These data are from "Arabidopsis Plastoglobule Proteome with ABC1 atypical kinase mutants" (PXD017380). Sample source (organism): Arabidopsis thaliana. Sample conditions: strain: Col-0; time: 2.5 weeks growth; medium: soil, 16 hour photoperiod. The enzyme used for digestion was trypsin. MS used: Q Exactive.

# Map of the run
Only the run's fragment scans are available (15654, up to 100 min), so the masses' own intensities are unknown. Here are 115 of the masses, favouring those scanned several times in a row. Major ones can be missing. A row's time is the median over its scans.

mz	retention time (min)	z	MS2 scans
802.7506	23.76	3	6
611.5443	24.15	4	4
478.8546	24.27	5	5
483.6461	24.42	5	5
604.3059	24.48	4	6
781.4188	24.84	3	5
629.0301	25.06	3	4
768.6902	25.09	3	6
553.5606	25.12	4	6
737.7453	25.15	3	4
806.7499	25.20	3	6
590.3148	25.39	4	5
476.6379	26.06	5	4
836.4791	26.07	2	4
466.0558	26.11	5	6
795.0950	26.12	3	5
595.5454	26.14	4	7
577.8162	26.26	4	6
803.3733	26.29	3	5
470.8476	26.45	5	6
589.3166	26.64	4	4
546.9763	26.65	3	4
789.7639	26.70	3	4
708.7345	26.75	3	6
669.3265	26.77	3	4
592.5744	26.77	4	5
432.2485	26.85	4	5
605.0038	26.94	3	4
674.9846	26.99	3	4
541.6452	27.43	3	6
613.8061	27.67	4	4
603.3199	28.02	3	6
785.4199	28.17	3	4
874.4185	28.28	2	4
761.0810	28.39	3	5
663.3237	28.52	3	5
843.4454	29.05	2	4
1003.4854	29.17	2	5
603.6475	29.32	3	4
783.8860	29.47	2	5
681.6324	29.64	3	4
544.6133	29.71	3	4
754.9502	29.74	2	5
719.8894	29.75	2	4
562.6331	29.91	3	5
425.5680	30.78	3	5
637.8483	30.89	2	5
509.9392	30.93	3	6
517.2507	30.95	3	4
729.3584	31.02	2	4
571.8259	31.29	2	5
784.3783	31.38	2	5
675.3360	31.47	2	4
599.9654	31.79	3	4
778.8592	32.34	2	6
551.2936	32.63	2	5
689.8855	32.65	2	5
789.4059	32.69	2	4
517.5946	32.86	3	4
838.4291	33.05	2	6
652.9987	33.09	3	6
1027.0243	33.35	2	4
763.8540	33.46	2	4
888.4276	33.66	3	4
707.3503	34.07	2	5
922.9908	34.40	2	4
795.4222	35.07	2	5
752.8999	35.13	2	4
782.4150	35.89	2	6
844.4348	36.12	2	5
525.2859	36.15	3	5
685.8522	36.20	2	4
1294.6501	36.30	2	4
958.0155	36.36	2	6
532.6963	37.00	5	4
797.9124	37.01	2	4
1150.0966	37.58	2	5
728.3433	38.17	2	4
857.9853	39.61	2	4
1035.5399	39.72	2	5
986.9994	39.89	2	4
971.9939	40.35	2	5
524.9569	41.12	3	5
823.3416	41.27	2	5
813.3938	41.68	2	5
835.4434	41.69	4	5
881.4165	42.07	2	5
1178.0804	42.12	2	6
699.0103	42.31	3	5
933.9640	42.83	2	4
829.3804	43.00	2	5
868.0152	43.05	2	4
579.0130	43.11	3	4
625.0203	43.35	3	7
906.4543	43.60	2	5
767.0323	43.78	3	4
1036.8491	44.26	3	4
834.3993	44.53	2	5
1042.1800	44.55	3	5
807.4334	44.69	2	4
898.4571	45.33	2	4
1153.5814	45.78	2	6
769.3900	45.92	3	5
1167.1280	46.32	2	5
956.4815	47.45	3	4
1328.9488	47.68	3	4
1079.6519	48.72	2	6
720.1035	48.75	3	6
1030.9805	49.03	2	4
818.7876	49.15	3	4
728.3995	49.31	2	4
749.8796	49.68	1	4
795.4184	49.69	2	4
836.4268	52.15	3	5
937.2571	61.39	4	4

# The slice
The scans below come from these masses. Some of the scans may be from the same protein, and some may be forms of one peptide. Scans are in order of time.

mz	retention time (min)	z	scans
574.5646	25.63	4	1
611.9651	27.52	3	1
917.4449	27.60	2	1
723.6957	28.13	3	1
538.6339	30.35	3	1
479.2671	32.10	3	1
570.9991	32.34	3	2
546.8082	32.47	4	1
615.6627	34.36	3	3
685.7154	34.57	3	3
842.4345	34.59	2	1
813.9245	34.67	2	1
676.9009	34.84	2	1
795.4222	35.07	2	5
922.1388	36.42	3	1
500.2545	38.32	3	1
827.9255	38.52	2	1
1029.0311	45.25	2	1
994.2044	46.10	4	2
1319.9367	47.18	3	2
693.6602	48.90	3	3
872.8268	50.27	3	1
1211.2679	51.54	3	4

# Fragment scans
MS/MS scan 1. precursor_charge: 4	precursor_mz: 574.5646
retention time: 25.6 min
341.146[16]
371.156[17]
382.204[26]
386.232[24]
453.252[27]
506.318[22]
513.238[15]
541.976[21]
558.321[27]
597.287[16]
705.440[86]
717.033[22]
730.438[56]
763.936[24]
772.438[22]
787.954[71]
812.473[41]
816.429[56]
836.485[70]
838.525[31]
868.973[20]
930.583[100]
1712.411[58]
What each peak is: none made
Ranked matches: no peptide assigned

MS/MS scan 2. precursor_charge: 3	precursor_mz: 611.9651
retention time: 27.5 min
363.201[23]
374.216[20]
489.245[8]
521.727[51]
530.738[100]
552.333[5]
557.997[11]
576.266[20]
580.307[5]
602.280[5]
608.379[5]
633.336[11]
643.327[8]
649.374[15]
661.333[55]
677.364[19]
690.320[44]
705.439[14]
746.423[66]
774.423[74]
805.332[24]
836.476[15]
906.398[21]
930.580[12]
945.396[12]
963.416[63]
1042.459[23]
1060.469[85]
What each peak is: y3 +QAR = 374.216, y4 +D = 489.245, y6 +NS = 690.320, y8 +TD = 906.398, y9 +G = 963.416, y10 +P = 1060.469, y10(2+) = 530.738, b4 = 363.201, b8 = 661.333, b9 +L = 774.423, y9-18 = 945.396, y10-18 = 1042.459, y10-18(2+) = 521.727, b8-18 = 643.327, a8 = 633.336, a9 = 746.423
Ranked matches: {"PPPAPSGGLPGTDNSDQAR": 0.99}

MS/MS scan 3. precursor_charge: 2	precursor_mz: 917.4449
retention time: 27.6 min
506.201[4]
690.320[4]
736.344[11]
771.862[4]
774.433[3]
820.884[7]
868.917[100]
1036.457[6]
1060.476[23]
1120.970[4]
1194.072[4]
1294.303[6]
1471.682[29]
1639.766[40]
What each peak is: y6 = 690.320, y10 = 1060.476, y15 = 1471.682, y15(2+) = 736.344, y16(2+) +A = 771.862, y17 +P = 1639.766, y18(2+) +P = 868.917
Ranked matches: {"PPPAPSGGLPGTDNSDQAR": 0.90}

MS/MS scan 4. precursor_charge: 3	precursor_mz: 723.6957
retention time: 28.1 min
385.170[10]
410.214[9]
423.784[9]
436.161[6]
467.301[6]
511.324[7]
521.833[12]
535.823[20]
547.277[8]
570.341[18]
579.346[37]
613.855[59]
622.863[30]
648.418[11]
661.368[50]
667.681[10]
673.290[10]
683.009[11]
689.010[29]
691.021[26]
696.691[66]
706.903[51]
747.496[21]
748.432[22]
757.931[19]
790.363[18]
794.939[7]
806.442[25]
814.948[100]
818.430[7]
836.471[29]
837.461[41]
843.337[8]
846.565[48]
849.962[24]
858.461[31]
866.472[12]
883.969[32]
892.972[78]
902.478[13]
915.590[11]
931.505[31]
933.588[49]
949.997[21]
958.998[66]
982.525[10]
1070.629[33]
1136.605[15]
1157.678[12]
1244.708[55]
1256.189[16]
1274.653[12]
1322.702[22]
What each peak is: b6 = 648.418, b7 +V = 747.496, b8 +V = 846.565, b8(2+) = 423.784, b9 +S = 933.588, b9(2+) = 467.301, b10 +H = 1070.629, b10(2+) = 535.823, b11 +S = 1157.678, b11(2+) = 579.346, b12 +S = 1244.708, b12(2+) = 622.863, b14(2+) +PA = 706.903, b16(2+) +TD = 814.948, b17(2+) +S = 858.461, b19(2+) +SN = 958.998, b9-18 = 915.590, b11-18(2+) = 570.341, b12-18(2+) = 613.855, b15-18(2+) = 748.432, b16-17(2+) = 806.442, b18-18(2+) = 892.972, b19-18(2+) = 949.997, internal PATD = 385.170
Ranked matches: {"ALRPPLVVSHSSPATDSSNM(+15.99)S": 0.99}

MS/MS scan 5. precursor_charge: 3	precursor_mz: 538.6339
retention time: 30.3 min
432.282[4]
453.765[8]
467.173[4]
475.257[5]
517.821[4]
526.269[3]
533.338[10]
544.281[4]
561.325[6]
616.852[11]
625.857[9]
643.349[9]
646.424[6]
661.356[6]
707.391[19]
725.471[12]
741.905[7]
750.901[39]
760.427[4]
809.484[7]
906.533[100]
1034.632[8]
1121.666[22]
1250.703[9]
What each peak is: y4 = 432.282, y5 +T = 533.338, y6 +I = 646.424, y7 +Y = 809.484, y8 +P = 906.533, y8(2+) = 453.765, y9 +K = 1034.632, y9(2+) = 517.821, y10 +S = 1121.666, y10(2+) = 561.325, y11 +E = 1250.703, y11(2+) = 625.857, y12(2+) +Y = 707.391, y13(2+) +S = 750.901, y11-18(2+) = 616.852, y13-18(2+) = 741.905, internal PYIT = 475.257, internal PYITSV = 661.356
Ranked matches: {"ISYESKPYITSVVK": 0.99}

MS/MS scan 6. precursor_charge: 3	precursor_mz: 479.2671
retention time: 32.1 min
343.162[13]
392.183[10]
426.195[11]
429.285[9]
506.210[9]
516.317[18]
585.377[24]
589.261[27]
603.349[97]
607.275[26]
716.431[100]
What each peak is: y3 +K(+57.02)PK = 429.285, y4 +S = 516.317, y5 +S = 603.349, y6 +I = 716.431, b3 +YDL = 392.183, b5 +NT = 607.275, b5-18 = 589.261, internal DLN = 343.162
Ranked matches: {"YDLNTIISSK(+57.02)PK": 0.65, "YDLNTIISSKPK(+57.02)": 0.05, "something else": 0.30}

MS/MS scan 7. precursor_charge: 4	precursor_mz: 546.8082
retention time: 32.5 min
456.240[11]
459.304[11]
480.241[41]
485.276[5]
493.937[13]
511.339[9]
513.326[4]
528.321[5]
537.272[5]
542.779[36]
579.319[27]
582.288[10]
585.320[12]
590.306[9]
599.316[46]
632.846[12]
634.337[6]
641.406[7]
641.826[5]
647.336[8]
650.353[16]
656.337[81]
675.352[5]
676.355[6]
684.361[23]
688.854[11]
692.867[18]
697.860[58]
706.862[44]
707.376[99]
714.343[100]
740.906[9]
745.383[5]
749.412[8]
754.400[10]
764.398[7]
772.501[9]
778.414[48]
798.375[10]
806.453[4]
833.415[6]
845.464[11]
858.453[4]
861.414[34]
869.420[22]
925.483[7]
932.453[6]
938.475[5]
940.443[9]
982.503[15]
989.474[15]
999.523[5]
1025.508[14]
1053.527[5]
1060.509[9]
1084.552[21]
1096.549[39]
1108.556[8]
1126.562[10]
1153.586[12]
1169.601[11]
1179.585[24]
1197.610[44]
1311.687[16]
What each peak is: y7 = 772.501, b5 = 537.272, b6 +L = 650.353, b7 +R = 806.453, b9 +YD = 1084.552, b9(2+) = 542.779, b10 +L = 1197.610, b10(2+) = 599.316, b11 +N = 1311.687, b11(2+) = 656.337, b12(2+) +T = 706.862, y5-18 = 528.321, y6-18 = 641.406, b10-18(2+) = 590.306, b11-18(2+) = 647.336, b12-18(2+) = 697.860, b13-18(2+) = 754.400
Ranked matches: {"SKASYLRYDLNTIISSKPK": 0.90}

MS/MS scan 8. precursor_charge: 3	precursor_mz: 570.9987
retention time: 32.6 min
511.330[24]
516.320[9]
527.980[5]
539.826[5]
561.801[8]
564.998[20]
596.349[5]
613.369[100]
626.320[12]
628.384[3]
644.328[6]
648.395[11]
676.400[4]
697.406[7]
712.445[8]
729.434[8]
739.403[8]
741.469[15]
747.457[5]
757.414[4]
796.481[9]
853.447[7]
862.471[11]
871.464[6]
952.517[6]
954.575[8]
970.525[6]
What each peak is: y4 = 516.320, y5 +P = 613.369, y6 +K = 741.469, y8 +NV = 954.575, y11(2+) +DII = 648.395, y12(2+) +K = 712.445, b6 = 644.328, b7 +I = 757.414, b8 +N = 871.464, b9 +V = 970.525, y5-17 = 596.349, b6-18 = 626.320, b7-18 = 739.403, b8-18 = 853.447, b9-18 = 952.517, precursor-18(3+) = 564.998
Ranked matches: {"ESAKDIINVKPLIDR": 0.99}

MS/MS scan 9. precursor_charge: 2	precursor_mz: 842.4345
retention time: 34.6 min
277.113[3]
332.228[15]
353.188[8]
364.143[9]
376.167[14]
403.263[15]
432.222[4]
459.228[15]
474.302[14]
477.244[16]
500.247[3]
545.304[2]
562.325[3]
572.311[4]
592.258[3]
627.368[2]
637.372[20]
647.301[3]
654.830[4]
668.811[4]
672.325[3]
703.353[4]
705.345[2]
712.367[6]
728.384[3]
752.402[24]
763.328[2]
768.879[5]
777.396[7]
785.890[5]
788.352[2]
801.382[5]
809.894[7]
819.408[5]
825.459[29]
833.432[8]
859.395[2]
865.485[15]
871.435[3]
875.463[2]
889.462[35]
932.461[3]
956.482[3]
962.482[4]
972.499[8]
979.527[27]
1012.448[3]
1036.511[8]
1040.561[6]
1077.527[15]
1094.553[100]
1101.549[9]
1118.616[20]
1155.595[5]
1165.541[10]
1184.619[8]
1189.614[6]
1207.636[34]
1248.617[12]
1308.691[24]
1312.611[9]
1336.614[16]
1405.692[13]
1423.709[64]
What each peak is: y2 +K(+57.02)K = 332.228, y3 +A = 403.263, y4 +A = 474.302, y5 +Y = 637.372, y6 +D = 752.402, y7 +L = 865.485, y8 +N = 979.527, y9 +D = 1094.553, y10 +I = 1207.636, y11 +T = 1308.691, y12 +D = 1423.709, y12(2+) = 712.367, y13(2+) +F = 785.890, b4 = 477.244, b6 +ID = 705.345, b8 +NL = 932.461, y8-17 = 962.482, y9-17 = 1077.527, y10-18 = 1189.614, y12-18 = 1405.692, y12-18(2+) = 703.353, b4-18 = 459.228, b5-18 = 572.311, b7-18 = 801.382, precursor-18(2+) = 833.432
Ranked matches: {"LFDTIDNLDYAAK(+57.02)K": 0.70, "LFDTIDNLDYAAKK(+57.02)": 0.05, "something else": 0.25}

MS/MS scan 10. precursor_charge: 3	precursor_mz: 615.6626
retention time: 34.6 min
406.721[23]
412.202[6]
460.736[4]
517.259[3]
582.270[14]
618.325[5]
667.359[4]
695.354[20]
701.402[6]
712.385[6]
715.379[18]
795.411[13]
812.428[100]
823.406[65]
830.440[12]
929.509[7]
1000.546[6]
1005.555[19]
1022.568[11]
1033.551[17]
What each peak is: y6 = 618.325, y7 +P = 715.379, y8 +P = 812.428, y8(2+) = 406.721, y10 +PL = 1022.568, b4 = 582.270, b5 +L = 695.354, b6 +Q = 823.406, b7(2+) +P = 460.736, b8 +L = 1033.551, y8-17 = 795.411, a5 = 667.359, a8 = 1005.555
Ranked matches: {"DRFYLQPLPPTEAAAR": 0.90}
Probably co-isolated: DLAVEGNEIIR [z=2] - y6 = 701.402, y7 = 830.440, y8 = 929.509, y9 = 1000.546

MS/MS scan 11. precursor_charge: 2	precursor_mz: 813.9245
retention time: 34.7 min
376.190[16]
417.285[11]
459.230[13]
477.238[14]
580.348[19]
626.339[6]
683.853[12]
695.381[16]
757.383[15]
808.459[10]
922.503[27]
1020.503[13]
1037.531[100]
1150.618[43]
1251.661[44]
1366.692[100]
What each peak is: y4 = 417.285, y5 +Y = 580.348, y6 +D = 695.381, y7 +L = 808.459, y8 +N = 922.503, y9 +D = 1037.531, y10 +I = 1150.618, y11 +T = 1251.661, y11(2+) = 626.339, y12 +D = 1366.692, y12(2+) = 683.853, y13(2+) +F = 757.383, b3 +LFD = 376.190, b4 +T = 477.238, y9-17 = 1020.503, b4-18 = 459.230
Ranked matches: {"LFDTIDNLDYAAKK": 0.99}

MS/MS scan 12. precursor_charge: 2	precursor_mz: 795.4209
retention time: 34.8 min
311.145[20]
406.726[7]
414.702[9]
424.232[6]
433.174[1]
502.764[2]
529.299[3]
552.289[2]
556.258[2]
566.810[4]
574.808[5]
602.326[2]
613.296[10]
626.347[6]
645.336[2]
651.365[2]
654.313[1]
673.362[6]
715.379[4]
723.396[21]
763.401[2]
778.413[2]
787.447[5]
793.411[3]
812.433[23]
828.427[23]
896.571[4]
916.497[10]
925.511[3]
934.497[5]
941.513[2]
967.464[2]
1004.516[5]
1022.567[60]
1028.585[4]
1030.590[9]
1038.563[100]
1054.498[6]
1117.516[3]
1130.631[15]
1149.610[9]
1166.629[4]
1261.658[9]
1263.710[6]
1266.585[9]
What each peak is: y7 = 715.379, y8 +P = 812.433, y8(2+) = 406.726, y9 +L = 925.511, y10 +P(+15.99) = 1038.563, y11 +Q = 1166.629, b2 +FY = 311.145, b3 +L = 424.232, b4 +Q = 552.289, b6 +P(+15.99)L = 778.413, y11-17 = 1149.610, y11-18(2+) = 574.808
Ranked matches: {"FYLQP(+15.99)LPPTEAAAR": 0.35, "something else": 0.65}

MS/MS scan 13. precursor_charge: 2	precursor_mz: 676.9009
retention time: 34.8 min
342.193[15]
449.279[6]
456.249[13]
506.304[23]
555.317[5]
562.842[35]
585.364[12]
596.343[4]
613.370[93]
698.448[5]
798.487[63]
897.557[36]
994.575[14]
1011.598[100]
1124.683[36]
What each peak is: y5 = 613.370, y6 +K(+57.02) = 798.487, y7 +V = 897.557, y7(2+) = 449.279, y8 +N = 1011.598, y8(2+) = 506.304, y9 +I = 1124.683, y9(2+) = 562.842, b4 = 456.249, b5 +V = 555.317, y5-17 = 596.343, y8-17 = 994.575
Ranked matches: {"DIINVK(+57.02)PLIDR": 0.75, "something else": 0.25}

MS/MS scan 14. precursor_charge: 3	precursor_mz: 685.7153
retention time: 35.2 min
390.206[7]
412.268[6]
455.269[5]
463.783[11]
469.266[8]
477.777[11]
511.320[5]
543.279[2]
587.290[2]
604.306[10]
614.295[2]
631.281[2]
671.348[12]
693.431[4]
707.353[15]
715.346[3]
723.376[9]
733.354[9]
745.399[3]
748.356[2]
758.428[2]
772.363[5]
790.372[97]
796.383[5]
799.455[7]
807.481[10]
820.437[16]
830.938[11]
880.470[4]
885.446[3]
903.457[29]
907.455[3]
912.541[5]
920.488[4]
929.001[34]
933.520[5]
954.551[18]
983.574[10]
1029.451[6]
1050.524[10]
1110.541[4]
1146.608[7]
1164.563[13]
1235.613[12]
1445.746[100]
What each peak is: y5 = 604.306, y6 +E = 733.354, y7 +G = 790.372, y8 +I = 903.457, y9 +F = 1050.524, y10 +N = 1164.563, y11 +A = 1235.613, y13 +PL = 1445.746, y13(2+) = 723.376, y15(2+) +SK = 830.938, y16(2+) +V = 880.470, y17(2+) +P = 929.001, y6-18 = 715.346, y7-18 = 772.363, y8-18 = 885.446, y17-17(2+) = 920.488
Ranked matches: {"VVPVSKPLANFIGENEVSR": 0.99}

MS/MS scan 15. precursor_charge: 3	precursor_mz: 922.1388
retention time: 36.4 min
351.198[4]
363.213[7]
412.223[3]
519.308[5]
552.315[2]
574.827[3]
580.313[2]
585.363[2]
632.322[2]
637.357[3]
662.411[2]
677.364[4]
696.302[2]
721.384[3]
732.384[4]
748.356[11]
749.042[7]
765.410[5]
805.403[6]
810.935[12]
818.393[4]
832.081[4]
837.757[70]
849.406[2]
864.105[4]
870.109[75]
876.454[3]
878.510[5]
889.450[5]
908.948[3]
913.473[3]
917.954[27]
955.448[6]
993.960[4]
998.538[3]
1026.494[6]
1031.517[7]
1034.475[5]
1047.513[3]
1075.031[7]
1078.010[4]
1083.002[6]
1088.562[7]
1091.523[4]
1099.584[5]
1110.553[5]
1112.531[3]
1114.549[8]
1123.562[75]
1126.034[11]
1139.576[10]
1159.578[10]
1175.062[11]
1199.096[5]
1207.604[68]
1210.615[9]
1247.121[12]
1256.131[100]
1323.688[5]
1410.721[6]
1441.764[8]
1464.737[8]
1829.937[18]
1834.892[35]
What each peak is: none made
Ranked matches: no reliable match

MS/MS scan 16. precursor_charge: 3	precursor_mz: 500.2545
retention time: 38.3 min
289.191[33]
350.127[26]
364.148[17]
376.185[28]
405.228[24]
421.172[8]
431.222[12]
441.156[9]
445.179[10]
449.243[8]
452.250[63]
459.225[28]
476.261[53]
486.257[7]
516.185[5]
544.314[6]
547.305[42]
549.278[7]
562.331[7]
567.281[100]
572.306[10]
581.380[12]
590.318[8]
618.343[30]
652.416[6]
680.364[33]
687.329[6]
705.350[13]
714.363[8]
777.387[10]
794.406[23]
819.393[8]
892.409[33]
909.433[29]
Against scan 11, the neutral mass is about 128.09 Da lighter. The peaks in common include scan 11's b3. Shifted by that mass: that scan's y4 to 289.191 (y3 here), y5 to 452.250 (y4 here), y6 to 567.281 (y5 here), y7 to 680.364 (y6 here), y8 to 794.406 (y7 here).
What each peak is: y3 +AAK = 289.191, y4 +Y = 452.250, y5 +D = 567.281, y6 +L = 680.364, y7 +N = 794.406, y8 +D = 909.433, b3 +LFD = 376.185, b5 +TI = 590.318, b6 +D = 705.350, b7 +N = 819.393, y7-17 = 777.387, y8-17 = 892.409, b4-18 = 459.225, b5-18 = 572.306, b6-18 = 687.329, internal FDT = 364.148, internal DYAA = 421.172
Ranked matches: {"LFDTIDNLDYAAK": 0.99}

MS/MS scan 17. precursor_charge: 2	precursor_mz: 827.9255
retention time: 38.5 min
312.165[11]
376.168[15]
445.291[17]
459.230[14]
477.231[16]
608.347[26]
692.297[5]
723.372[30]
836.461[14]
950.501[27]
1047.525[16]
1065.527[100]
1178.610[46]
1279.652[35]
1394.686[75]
Compared with scan 11, this peptide measures about 28.00 Da heavier. Moved by the same mass: that scan's y5 to 608.347, y6 to 723.372, y7 to 836.461, y8 to 950.501, y9 to 1065.527.
What each peak is: y5 = 608.347, y6 +D = 723.372, y7 +L = 836.461, y8 +N = 950.501, y9 +D = 1065.527, y10 +I = 1178.610, y11 +T = 1279.652, y12 +D = 1394.686, y9-18 = 1047.525, b4-18 = 459.230
Ranked matches: {"LFDTIDNLDYAAK(+27.99)K": 0.85, "something else": 0.15}

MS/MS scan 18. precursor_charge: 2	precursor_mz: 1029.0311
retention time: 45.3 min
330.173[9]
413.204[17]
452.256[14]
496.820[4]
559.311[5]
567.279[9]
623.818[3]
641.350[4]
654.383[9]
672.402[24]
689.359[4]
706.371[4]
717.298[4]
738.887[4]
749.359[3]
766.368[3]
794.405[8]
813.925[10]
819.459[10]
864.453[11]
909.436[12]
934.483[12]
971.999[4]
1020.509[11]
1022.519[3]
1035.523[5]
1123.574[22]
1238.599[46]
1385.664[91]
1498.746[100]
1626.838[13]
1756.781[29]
Compared with scan 16, this peptide measures about 558.31 Da heavier. Shared peaks include scan 16's y4, y5, y7 and y8. Moved by the same mass: that scan's b3 to 934.483 (b8 here).
What each peak is: y4 = 452.256, y5 +D = 567.279, y7 +NL = 794.405, y8 +D = 909.436, y9 +I = 1022.519, y10 +T = 1123.574, y11 +D = 1238.599, y12 +F = 1385.664, y13 +L = 1498.746, y14 +K = 1626.838, y14(2+) = 813.925, y15(2+) +T = 864.453, b5 = 559.311, b6 +L = 672.402, b7 +F = 819.459, b8 +D = 934.483, b9 +T = 1035.523, b12(2+) +IDN = 689.359, b4-18 = 413.204, b6-18 = 654.383, b11-17(2+) = 623.818, precursor-17(2+) = 1020.509
Ranked matches: {"DLTTKLFDTIDNLDYAAK": 0.99}

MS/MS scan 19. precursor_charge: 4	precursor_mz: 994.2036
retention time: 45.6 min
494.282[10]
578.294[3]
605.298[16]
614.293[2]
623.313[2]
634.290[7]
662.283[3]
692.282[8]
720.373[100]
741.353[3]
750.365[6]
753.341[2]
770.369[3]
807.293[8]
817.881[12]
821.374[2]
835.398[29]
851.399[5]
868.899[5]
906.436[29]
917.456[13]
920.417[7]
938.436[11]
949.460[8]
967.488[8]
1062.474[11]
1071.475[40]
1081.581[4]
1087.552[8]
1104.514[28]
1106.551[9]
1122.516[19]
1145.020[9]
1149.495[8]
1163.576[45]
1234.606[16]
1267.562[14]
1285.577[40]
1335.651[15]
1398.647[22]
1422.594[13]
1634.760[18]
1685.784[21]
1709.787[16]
What each peak is: y5 = 623.313, y6 +P = 720.373, y7 +D = 835.398, y8 +A = 906.436, y10 +LS = 1106.551, y11 +G = 1163.576, y12 +A = 1234.606, y13 +T = 1335.651, y16 +GW(+15.99)D = 1709.787, y20(2+) = 1071.475, y21(2+) +F = 1145.020, b5 = 578.294, b8 +SGE = 851.399, b9 +S = 938.436, b11 +PS = 1122.516, b12 +Y = 1285.577, b13 +L = 1398.647, b16 +TGE = 1685.784, y5-18 = 605.298, y15-18 = 1634.760, y15-18(2+) = 817.881, y20-18(2+) = 1062.474, b9-18 = 920.417, b11-18 = 1104.514, b12-18 = 1267.562
Ranked matches: {"YLGPFSGESPSYLTGEFPGDYGW(+15.99)DTAGLSADPETFAR": 0.20, "YLGPFSGESPSYLTGEFP(+15.99)GDYGWDTAGLSADPETFAR": 0.15, "something else": 0.65}

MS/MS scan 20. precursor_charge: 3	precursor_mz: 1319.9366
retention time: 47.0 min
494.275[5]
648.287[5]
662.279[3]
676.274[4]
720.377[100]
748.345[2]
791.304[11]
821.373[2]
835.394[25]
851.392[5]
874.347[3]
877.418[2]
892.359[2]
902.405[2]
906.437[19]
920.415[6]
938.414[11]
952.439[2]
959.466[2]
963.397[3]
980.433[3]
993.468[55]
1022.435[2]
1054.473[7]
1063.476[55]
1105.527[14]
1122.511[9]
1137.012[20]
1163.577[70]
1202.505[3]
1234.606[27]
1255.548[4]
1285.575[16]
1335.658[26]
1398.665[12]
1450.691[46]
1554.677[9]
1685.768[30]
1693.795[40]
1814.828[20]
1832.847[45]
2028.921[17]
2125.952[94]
What each peak is: y4 = 494.275, y6 +PE = 720.377, y7 +D = 835.394, y8 +A = 906.437, y9 +S = 993.468, y11 +GL = 1163.577, y12 +A = 1234.606, y13 +T = 1335.658, y14 +D = 1450.691, y16 +GW = 1693.795, y19 +GDY = 2028.921, y20 +P = 2125.952, y20(2+) = 1063.476, y21(2+) +F = 1137.012, b8 = 851.392, b9 +S = 938.414, b11 +PS = 1122.511, b12 +Y = 1285.575, b13 +L = 1398.665, b16 +TGE = 1685.768, b17 +F = 1832.847, y20-18(2+) = 1054.473, b9-18 = 920.415, b17-18 = 1814.828, internal PGDYGW = 676.274
Ranked matches: {"YLGPFSGESPSYLTGEFPGDYGWDTAGLSADPETFAR": 0.99}

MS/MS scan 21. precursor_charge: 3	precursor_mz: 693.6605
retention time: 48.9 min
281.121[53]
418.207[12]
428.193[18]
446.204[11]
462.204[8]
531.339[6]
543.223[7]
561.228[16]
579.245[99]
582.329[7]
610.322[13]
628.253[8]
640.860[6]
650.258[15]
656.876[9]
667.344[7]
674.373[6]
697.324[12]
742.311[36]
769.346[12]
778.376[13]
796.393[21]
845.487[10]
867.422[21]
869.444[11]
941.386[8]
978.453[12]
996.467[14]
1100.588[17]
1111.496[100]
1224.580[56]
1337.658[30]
What each peak is: y6 = 579.245, y7 +Y = 742.311, b7 = 610.322, b8 +G = 667.344, b9 +E = 796.393, b10 +A = 867.422, b11 +E = 996.467, b12 +D = 1111.496, b13 +L = 1224.580, b14 +L = 1337.658, y6-18 = 561.228, b9-18 = 778.376, b11-18 = 978.453, a7 = 582.329, internal PGGSF = 446.204
Ranked matches: {"VAGDGPLGEAEDLLYPGGSFD": 0.90}

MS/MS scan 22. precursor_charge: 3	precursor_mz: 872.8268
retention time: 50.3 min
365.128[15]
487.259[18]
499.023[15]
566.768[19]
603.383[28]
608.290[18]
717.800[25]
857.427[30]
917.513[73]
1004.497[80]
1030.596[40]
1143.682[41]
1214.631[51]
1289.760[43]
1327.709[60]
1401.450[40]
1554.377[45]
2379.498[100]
What each peak is: y12 = 1289.760, b7 = 857.427, b8 +F = 1004.497, b10 +PL = 1214.631, b11 +L = 1327.709
Ranked matches: {"ELEKEEVFPLLPPPLVVEANLLQ": 0.60, "something else": 0.40}

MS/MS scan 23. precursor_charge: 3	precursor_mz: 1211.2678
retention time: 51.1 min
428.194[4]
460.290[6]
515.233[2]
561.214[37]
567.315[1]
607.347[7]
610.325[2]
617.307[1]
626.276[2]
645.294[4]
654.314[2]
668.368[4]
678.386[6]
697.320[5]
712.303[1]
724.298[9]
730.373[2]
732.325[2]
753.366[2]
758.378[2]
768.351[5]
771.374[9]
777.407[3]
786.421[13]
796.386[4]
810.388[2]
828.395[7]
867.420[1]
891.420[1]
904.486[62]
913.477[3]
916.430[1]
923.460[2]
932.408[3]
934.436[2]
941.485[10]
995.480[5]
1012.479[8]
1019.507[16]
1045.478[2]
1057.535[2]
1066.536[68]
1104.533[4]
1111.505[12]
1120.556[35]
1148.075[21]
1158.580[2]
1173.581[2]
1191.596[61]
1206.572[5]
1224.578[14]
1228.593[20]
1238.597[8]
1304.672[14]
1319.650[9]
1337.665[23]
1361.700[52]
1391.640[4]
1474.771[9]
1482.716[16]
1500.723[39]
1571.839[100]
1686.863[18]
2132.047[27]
Compared with scan 21, the neutral mass is about 1552.82 Da heavier. Shared peaks include that scan's b7, b9, b10, b12, b13 and b14. Shifted by that mass: scan 21's y6 to 2132.047 (y21 here).
What each peak is: y5 = 607.347, y6 +A = 678.386, y8 +PE = 904.486, y9 +D = 1019.507, y10 +T = 1120.556, y11 +A = 1191.596, y12 +L = 1304.672, y13 +G = 1361.700, y14 +L = 1474.771, y15 +P = 1571.839, y15(2+) = 786.421, y16 +D = 1686.863, y21 = 2132.047, y21(2+) = 1066.536, y22(2+) +Y = 1148.075, b7 = 610.325, b9 +GE = 796.386, b10 +A = 867.420, b12 +ED = 1111.505, b13 +L = 1224.578, b14 +L = 1337.665, b15 +Y = 1500.723, y11-18 = 1173.581, y21-18(2+) = 1057.535, b13-18 = 1206.572, b14-18 = 1319.650, b15-18 = 1482.716, internal PEAFAE = 645.294
Ranked matches: {"VAGDGPLGEAEDLLYPGGSFDPLGLATDPEAFAELK": 0.99}

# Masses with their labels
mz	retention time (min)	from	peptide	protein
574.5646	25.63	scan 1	no label	-
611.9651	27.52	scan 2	PPPAPSGGLPGTDNSDQAR	a variant or close relative of PSBQ1
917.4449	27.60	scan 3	PPPAPSGGLPGTDNSDQAR	a variant or close relative of PSBQ1
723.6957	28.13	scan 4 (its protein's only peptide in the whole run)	ALRPPLVVSHSSPATDSSNM(+15.99)S	Large ribosomal subunit protein uL30m (A0A178U792) (rests on one peptide)
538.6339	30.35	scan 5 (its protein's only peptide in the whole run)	ISYESKPYITSVVK	hypothetical protein (A0A7G2E0W2) (rests on one peptide)
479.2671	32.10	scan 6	YDLNTIISSK(+57.02)PK (uncertain)	PSBQ1, if the peptide is right
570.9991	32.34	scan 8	ESAKDIINVKPLIDR	PSBQ1
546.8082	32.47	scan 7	SKASYLRYDLNTIISSKPK	PSBQ1
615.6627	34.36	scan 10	DRFYLQPLPPTEAAAR	PSBQ1
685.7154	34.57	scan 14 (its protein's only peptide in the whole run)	VVPVSKPLANFIGENEVSR	hypothetical protein (A0A178VYP2) (rests on one peptide)
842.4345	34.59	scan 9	LFDTIDNLDYAAK(+57.02)K (uncertain)	PSBQ1, if the peptide is right
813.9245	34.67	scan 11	LFDTIDNLDYAAKK	PSBQ1
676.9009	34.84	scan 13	DIINVK(+57.02)PLIDR (uncertain)	PSBQ1, if the peptide is right
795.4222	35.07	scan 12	FYLQP(+15.99)LPPTEAAAR (only a guess)	PSBQ1, if the peptide is right
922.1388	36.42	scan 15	no label	-
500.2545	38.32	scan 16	LFDTIDNLDYAAK	PSBQ1
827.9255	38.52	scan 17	LFDTIDNLDYAAK(+27.99)K	PSBQ1
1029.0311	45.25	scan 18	DLTTKLFDTIDNLDYAAK	PSBQ1
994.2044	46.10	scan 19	YLGPFSGESPSYLTGEFPGDYGW(+15.99)DTAGLSADPETFAR (only a guess)	LHCB1.1 (or a close relative), if the peptide is right
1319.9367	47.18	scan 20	YLGPFSGESPSYLTGEFPGDYGWDTAGLSADPETFAR	LHCB1.1 (or a close relative)
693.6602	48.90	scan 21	VAGDGPLGEAEDLLYPGGSFD	LHCB1.1 (or a close relative)
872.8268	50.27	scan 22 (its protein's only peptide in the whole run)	ELEKEEVFPLLPPPLVVEANLLQ (uncertain)	Uncharacterized protein (A0A654EQZ0), if the peptide is right (rests on one peptide)
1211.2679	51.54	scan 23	VAGDGPLGEAEDLLYPGGSFDPLGLATDPEAFAELK	LHCB1.1 (or a close relative)

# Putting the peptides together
- Scans 2, 3, 7, 8, 10, 11, 16, 17 and 18: 7 peptides of Oxygen-evolving enhancer protein 3-1, chloroplastic (PSBQ1, Q9XFT3) or of its close relatives. Scans 6, 9, 12 and 13 may belong here too.
- Scans 20, 21 and 23: 3 peptides of Chlorophyll a-b binding protein 2, chloroplastic (LHCB1.1, P0CJ48). These scans cover residues 58-94 and 177-212 of its 267 residues. Each could also come from a close relative. Scan 19 may belong here too.